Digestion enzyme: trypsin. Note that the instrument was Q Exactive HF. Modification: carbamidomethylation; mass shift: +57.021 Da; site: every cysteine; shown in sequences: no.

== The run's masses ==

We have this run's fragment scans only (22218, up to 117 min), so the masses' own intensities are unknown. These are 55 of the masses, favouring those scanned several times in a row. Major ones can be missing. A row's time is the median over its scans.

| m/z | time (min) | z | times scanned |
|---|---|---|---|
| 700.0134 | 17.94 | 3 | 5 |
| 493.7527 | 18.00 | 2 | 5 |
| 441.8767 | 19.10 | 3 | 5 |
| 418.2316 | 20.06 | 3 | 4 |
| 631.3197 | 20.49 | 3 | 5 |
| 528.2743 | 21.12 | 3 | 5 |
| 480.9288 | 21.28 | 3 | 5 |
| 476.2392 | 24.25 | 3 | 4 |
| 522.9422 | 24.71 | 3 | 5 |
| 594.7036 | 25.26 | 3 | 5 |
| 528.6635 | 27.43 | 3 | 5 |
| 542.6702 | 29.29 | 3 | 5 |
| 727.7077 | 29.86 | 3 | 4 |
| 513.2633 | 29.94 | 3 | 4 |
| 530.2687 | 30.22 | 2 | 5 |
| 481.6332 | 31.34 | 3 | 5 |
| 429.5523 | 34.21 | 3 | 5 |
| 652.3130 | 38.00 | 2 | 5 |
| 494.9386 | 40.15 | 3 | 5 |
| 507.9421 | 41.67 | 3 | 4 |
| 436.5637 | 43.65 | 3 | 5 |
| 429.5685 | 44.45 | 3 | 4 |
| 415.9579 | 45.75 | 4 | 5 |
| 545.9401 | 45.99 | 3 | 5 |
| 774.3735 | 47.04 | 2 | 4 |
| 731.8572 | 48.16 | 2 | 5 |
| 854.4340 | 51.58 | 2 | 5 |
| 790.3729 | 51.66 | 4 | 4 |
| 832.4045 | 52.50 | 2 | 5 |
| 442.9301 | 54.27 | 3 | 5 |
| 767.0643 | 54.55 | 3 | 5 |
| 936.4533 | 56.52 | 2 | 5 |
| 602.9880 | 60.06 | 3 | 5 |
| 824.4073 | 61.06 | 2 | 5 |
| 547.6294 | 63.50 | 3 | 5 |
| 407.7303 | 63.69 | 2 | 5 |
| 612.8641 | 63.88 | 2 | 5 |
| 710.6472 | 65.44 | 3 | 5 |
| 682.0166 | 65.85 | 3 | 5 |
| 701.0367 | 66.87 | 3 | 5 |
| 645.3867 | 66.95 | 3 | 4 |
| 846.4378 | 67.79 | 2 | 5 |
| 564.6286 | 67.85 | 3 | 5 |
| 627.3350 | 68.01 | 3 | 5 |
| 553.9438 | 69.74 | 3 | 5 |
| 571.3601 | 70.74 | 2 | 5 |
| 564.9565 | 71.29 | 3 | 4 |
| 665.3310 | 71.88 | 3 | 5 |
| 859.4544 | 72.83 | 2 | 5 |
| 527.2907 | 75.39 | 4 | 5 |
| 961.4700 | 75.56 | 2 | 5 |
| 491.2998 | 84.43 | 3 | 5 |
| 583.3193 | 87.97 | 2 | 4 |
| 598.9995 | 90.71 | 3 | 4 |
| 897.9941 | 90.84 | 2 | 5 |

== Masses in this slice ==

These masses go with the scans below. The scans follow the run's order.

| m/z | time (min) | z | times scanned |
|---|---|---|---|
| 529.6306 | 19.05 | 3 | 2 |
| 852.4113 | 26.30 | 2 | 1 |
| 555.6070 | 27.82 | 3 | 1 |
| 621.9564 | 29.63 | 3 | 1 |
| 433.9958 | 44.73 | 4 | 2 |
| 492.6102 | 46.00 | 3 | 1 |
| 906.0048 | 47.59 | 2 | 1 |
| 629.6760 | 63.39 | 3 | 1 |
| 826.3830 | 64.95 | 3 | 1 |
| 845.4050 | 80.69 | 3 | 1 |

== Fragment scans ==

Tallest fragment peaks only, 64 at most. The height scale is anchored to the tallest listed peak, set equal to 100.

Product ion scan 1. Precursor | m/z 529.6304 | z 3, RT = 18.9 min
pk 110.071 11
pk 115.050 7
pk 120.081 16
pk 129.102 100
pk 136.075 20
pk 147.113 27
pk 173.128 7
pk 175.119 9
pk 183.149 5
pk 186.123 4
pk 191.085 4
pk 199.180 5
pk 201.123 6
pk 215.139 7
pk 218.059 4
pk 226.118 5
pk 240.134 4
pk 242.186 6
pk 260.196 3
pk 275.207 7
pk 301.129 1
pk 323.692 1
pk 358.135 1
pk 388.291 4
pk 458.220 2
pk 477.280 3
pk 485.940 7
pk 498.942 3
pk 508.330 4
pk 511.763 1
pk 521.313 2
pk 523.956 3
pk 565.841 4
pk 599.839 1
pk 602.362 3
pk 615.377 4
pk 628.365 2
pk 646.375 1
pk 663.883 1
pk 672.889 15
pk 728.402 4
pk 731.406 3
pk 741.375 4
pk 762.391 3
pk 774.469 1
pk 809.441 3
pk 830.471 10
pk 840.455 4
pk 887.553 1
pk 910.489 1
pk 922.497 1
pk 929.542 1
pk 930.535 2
Suggested sequence: GGQDVDKLKEELKK, probability 99%
Matched peaks:
b2	115.050
y1-H2O	129.102
y1	147.113
y2	275.207
y5(2+)	323.692
b4	358.135
y3	388.291
y8(2+)	508.330
p-NH3(3+)	523.956
y9(2+)	565.841
y10(2+)	615.377
y5-H2O	628.365
y5	646.375
y11-H2O(2+)	663.883
y11(2+)	672.889
y12-NH3(2+)	728.402
y6	774.469
y7	887.553

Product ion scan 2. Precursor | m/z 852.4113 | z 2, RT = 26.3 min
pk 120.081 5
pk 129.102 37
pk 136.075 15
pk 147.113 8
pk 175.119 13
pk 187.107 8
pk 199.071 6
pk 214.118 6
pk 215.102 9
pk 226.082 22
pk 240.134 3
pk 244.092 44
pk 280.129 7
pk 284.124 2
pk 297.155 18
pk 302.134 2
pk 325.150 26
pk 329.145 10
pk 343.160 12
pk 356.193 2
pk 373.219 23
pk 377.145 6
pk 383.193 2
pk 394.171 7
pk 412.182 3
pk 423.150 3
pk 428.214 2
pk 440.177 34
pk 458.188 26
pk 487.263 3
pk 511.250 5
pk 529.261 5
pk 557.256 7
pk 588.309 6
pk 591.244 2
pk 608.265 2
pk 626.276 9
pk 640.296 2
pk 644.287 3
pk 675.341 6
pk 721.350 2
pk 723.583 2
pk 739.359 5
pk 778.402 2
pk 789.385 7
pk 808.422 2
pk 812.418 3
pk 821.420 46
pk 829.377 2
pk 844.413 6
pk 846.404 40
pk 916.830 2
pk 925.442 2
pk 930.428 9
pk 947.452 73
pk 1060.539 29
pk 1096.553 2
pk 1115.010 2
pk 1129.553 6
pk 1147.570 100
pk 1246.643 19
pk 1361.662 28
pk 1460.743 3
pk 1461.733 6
Suggested sequence: ENVDVSITGNSTNPTR, probability 99%
Matched peaks:
y1	175.119
internal-VS	187.107
internal-NV	214.118
internal-VD	215.102
b2-H2O	226.082
b2	244.092
internal-DVS-H2O	284.124
internal-DVS	302.134
b3-H2O	325.150
internal-NVD	329.145
b3	343.160
y3-NH3	356.193
y3	373.219
internal-NVDV	428.214
b4-H2O	440.177
b4	458.188
y4	487.263
a5	529.261
b5	557.256
y5	588.309
b6-H2O	626.276
b6	644.287
y6	675.341
b7-H2O	739.359
y7	789.385
y8-NH3	829.377
y8	846.404
y9-NH3	930.428
y9	947.452
y10	1060.539
y11-H2O	1129.553
y11	1147.570
y12	1246.643
y13	1361.662
y14	1460.743

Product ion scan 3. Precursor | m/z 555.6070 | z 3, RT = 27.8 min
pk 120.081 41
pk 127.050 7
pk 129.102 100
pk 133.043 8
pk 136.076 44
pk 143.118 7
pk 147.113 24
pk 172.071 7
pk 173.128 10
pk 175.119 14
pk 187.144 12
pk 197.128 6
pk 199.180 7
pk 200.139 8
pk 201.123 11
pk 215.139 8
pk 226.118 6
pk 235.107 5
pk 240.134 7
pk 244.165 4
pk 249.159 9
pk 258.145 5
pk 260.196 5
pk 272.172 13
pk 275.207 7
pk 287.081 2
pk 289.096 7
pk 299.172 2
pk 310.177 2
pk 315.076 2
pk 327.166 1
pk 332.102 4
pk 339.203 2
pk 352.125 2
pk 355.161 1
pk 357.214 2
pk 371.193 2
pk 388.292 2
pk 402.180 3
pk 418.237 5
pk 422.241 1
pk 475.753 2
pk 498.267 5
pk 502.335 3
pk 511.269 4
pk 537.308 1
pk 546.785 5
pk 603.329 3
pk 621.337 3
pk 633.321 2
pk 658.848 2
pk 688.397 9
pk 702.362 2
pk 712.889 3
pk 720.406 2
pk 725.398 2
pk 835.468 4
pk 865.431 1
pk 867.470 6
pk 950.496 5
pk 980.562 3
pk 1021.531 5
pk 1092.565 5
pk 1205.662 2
Suggested sequence: GNCQIAADFGENIKK, probability 99%
Matched peaks:
imm. F	120.081
y1-H2O	129.102
imm. C(cam)	133.043
y1	147.113
b2	172.071
y2	275.207
b3-NH3	315.076
b3	332.102
internal-IAAD	371.193
y3	388.292
internal-CQI	402.180
y7(2+)	418.237
y8(2+)	475.753
y4	502.335
y9(2+)	511.269
y10(2+)	546.785
y11(2+)	603.329
y12-NH3(2+)	658.848
y6	688.397
y7	835.468
y8	950.496
y9	1021.531
y10	1092.565
y11	1205.662

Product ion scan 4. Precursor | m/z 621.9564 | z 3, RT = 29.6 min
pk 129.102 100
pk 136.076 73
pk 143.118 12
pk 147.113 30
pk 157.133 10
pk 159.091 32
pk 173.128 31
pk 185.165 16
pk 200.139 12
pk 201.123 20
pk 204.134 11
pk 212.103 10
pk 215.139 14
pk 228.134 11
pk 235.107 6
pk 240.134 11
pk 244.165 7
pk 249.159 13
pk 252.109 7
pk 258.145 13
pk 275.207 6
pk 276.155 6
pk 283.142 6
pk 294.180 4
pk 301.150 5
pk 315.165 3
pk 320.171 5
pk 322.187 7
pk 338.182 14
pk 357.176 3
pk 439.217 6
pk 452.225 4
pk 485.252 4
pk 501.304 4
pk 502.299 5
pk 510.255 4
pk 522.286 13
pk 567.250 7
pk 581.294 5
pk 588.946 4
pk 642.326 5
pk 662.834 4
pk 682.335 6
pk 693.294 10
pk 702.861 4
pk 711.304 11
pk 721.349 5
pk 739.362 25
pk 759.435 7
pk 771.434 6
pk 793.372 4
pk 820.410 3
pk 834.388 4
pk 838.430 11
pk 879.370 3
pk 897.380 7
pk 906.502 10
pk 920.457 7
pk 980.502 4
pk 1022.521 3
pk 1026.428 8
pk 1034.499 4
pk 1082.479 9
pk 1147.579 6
Suggested sequence: HNTVDGSWEVGTAAYEK, probability 99%
Matched peaks:
y1-H2O	129.102
imm. Y	136.076
y1	147.113
imm. W	159.091
b2	252.109
y2-H2O	258.145
y2	276.155
internal-GTAA	301.150
internal-NTV	315.165
y3	439.217
b4	452.225
y4	510.255
b5	567.250
y5	581.294
y6	682.335
b7-H2O	693.294
b7	711.304
y7-H2O	721.349
y7	739.362
y8	838.430
b8-H2O	879.370
b8	897.380
b9	1026.428

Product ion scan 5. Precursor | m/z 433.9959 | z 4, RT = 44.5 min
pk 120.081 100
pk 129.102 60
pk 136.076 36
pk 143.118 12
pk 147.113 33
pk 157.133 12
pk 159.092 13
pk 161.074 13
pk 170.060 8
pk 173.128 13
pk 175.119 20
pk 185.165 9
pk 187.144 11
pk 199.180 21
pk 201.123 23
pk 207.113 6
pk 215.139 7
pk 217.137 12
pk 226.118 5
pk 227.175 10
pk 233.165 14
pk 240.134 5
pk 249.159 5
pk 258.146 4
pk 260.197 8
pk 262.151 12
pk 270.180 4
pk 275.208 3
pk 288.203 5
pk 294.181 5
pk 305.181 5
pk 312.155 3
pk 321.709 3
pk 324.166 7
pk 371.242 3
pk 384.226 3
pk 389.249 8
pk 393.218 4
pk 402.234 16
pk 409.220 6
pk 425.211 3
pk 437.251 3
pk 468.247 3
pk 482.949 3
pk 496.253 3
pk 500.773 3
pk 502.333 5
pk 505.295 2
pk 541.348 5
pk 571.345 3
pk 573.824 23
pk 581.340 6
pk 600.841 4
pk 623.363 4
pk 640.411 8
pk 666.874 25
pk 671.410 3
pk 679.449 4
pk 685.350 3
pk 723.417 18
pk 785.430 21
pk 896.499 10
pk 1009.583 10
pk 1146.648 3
Suggested sequence: VGMISVHLYRPFSVK, probability 99%
Matched peaks:
imm. F	120.081
a2	129.102
imm. Y	136.076
y1	147.113
internal-IS-CO	173.128
internal-IS	201.123
internal-SVH	324.166
internal-ISVH	437.251
y8(2+)	505.295
y9(2+)	573.824
y10(2+)	623.363
y11(2+)	666.874
y12(2+)	723.417
y7	896.499
y8	1009.583
y9	1146.648

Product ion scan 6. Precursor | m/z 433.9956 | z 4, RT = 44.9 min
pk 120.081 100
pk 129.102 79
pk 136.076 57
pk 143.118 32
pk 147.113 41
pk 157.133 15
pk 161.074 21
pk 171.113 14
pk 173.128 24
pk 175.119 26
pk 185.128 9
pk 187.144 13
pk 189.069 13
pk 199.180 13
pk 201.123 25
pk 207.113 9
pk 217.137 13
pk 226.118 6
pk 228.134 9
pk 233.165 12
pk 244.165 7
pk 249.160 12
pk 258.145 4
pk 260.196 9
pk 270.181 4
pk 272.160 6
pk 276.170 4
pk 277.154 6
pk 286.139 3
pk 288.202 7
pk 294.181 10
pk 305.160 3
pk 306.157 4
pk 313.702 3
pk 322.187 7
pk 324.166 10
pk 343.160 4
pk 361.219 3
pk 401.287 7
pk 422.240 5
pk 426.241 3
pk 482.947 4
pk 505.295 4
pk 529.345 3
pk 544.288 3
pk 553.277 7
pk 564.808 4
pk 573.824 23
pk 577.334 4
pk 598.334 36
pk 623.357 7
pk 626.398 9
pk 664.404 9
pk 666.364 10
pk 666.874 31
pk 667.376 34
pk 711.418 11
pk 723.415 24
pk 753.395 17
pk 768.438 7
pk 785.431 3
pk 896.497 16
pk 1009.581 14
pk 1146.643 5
Same precursor as scan 5 and at about the same time. Recurring here: that scan's y7, y8, y8(2+), y9, y9(2+), y10(2+), y11(2+) and y12(2+).
Suggested sequence: VGMISVHLYRPFSVK, probability 99%
Matched peaks:
imm. F	120.081
a2	129.102
imm. Y	136.076
y1	147.113
internal-GM-CO	161.074
internal-IS-CO	173.128
internal-GM	189.069
internal-IS	201.123
internal-LY-CO	249.160
internal-LY	277.154
internal-SVH-H2O	306.157
internal-SVH	324.166
y8(2+)	505.295
y9(2+)	573.824
y5	577.334
y10(2+)	623.357
y11(2+)	666.874
y11(2+) iso1	667.376
y12(2+)	723.415
y7	896.497
y8	1009.581
y9	1146.643

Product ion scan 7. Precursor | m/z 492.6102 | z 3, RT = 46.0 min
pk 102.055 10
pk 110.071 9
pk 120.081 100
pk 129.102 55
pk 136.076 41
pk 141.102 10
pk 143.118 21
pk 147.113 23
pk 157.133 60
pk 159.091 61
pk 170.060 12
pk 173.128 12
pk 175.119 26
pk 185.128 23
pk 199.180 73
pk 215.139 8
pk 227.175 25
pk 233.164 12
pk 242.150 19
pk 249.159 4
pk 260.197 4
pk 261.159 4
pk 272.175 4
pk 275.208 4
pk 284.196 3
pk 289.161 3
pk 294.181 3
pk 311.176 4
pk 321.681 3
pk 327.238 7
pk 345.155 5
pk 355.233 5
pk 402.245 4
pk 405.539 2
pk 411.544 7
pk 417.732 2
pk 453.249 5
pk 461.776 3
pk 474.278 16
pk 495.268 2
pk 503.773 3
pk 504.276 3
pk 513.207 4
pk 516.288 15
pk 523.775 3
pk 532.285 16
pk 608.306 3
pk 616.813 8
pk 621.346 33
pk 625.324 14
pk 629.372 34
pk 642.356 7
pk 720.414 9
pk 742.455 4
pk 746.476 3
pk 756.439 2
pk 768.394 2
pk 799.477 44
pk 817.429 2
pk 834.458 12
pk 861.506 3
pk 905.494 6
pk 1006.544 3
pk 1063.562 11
Suggested sequence: LLWGTANVFGNKR, probability 99%
Matched peaks:
imm. F	120.081
imm. W	159.091
y1	175.119
a2	199.180
b2	227.175
y5(2+)	311.176
internal-WGT	345.155
y7(2+)	417.732
y8(2+)	453.249
y4	474.278
y9(2+)	503.773
y9(2+) iso1	504.276
y10-NH3(2+)	523.775
y10(2+)	532.285
y11-NH3(2+)	616.813
y5	621.346
y11(2+)	625.324
b6	642.356
y6	720.414
y7-NH3	817.429
y7	834.458
y8	905.494
y9	1006.544
y10	1063.562

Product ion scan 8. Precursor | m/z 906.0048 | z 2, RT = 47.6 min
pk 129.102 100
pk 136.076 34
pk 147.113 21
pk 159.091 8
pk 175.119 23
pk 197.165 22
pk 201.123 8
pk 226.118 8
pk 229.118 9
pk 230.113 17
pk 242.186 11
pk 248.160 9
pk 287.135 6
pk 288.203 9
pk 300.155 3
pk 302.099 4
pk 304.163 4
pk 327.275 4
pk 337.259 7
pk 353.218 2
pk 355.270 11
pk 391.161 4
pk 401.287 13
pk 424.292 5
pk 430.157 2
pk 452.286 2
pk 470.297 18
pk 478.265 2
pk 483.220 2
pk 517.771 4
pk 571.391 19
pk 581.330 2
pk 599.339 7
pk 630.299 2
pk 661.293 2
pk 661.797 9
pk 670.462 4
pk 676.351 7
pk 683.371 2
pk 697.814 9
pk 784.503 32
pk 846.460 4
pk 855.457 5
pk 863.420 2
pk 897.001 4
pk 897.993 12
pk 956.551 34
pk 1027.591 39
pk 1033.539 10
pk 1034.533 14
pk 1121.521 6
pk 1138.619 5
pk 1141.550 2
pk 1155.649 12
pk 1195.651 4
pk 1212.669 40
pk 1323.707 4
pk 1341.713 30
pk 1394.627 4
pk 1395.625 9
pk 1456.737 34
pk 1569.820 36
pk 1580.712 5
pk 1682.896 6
Suggested sequence: KILDEGQAGDNVGLLLR, probability 99%
Matched peaks:
y1	175.119
internal-LD-CO	201.123
internal-LD	229.118
b2	242.186
y2	288.203
internal-DEG	302.099
a3	327.275
b3-H2O	337.259
b3	355.270
y3	401.287
internal-DEGQ	430.157
b4-H2O	452.286
b4	470.297
y5	571.391
b5-H2O	581.330
b5	599.339
y6	670.462
y7	784.503
b8	855.457
p-H2O(2+)	897.001
y9	956.551
y10	1027.591
y11-NH3	1138.619
b11	1141.550
y11	1155.649
y12-NH3	1195.651
y12	1212.669
y13-H2O	1323.707
y13	1341.713
y14	1456.737
y15	1569.820
y16	1682.896

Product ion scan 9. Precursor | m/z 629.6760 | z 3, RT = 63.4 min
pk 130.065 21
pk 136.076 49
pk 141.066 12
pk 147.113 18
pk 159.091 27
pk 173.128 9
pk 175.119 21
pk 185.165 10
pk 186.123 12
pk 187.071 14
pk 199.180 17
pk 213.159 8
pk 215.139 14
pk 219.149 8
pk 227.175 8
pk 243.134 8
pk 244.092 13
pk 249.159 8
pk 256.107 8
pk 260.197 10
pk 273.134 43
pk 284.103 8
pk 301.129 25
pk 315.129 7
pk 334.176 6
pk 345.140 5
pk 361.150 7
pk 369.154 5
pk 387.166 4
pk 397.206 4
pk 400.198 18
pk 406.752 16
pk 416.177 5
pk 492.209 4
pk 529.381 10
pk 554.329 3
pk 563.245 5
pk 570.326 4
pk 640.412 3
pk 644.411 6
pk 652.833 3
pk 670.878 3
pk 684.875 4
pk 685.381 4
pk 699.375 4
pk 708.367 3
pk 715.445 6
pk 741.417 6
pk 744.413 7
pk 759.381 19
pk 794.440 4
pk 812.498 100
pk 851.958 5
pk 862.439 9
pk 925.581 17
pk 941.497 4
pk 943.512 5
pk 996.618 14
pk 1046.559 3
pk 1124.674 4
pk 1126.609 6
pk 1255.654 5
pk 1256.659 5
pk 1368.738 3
Suggested sequence: NWVFTDQALPADLIKR, probability 99%
Matched peaks:
imm. W	159.091
y1	175.119
internal-AD	187.071
internal-LI-CO	199.180
internal-LI	227.175
internal-DQ	244.092
a2	273.134
b2-NH3	284.103
b2	301.129
internal-DQA	315.129
internal-TDQ	345.140
internal-LPAD	397.206
b3	400.198
y7(2+)	406.752
internal-TDQA	416.177
internal-FTDQ	492.209
y4	529.381
y10-NH3(2+)	554.329
y5	644.411
y12(2+)	670.878
y6	715.445
y13(2+)	744.413
y7	812.498
y8	925.581
y9	996.618
y10	1124.674

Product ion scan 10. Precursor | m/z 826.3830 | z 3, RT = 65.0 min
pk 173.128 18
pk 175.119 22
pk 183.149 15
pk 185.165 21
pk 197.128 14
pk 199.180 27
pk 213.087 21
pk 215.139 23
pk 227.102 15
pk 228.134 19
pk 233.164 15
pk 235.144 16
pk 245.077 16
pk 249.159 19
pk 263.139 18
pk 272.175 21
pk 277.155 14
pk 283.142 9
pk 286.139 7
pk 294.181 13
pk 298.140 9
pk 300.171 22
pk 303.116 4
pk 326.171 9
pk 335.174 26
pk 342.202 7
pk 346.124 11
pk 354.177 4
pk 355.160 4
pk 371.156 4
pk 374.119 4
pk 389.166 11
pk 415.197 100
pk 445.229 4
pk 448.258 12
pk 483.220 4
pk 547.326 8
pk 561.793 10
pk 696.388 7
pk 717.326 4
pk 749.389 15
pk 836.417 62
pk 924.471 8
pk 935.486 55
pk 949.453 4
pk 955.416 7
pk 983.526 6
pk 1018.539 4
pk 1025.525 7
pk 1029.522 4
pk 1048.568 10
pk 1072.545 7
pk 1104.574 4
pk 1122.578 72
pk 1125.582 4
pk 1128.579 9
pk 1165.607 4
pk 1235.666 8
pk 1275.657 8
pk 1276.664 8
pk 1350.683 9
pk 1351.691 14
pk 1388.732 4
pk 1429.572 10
Suggested sequence: no reliable match

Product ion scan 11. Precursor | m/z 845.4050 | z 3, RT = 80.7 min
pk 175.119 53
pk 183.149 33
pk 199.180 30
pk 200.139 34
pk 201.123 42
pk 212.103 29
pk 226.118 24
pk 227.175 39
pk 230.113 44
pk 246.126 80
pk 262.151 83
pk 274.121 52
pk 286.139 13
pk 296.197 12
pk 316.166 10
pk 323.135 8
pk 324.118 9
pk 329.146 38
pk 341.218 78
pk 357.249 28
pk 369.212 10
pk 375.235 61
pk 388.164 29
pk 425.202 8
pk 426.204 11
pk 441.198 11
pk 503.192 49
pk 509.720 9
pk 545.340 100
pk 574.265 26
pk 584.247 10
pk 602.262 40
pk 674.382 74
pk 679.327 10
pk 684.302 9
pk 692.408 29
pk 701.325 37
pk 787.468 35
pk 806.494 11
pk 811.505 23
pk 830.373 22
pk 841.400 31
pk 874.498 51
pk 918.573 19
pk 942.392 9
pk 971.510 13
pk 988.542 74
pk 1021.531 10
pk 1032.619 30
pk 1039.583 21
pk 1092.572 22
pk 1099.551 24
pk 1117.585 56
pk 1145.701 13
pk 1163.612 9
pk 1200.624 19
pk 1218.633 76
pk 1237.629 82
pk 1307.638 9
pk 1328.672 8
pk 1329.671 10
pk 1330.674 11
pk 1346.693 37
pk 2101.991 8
Suggested sequence: CLNDVVEETQQTENSLEGLISR, probability 99%
Matched peaks:
y1	175.119
internal-LI-CO	199.180
internal-SL	201.123
internal-TQ-H2O	212.103
internal-LI	227.175
internal-TQ	230.113
a2	246.126
y2	262.151
b2	274.121
internal-NDV	329.146
y3	375.235
b3	388.164
b4	503.192
y5	545.340
a5	574.265
b5-H2O	584.247
b5	602.262
y6	674.382
b6-NH3	684.302
b6	701.325
y7	787.468
b7	830.373
y8	874.498
b8-NH3	942.392
y9-NH3	971.510
y9	988.542
y10	1117.585
y11-H2O	1200.624
y11	1218.633
y12-H2O	1328.672
y12-NH3	1329.671
y12-NH3 iso1	1330.674
y12	1346.693

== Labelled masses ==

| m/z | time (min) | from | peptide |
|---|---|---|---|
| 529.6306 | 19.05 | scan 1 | GGQDVDKLKEELKK |
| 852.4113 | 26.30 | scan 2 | ENVDVSITGNSTNPTR |
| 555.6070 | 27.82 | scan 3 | GNCQIAADFGENIKK |
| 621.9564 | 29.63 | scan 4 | HNTVDGSWEVGTAAYEK |
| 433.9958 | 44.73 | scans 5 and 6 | VGMISVHLYRPFSVK |
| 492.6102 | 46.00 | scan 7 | LLWGTANVFGNKR |
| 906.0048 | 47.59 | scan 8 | KILDEGQAGDNVGLLLR |
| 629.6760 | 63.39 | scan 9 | NWVFTDQALPADLIKR |
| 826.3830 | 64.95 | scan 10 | no label |
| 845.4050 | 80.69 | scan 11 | CLNDVVEETQQTENSLEGLISR |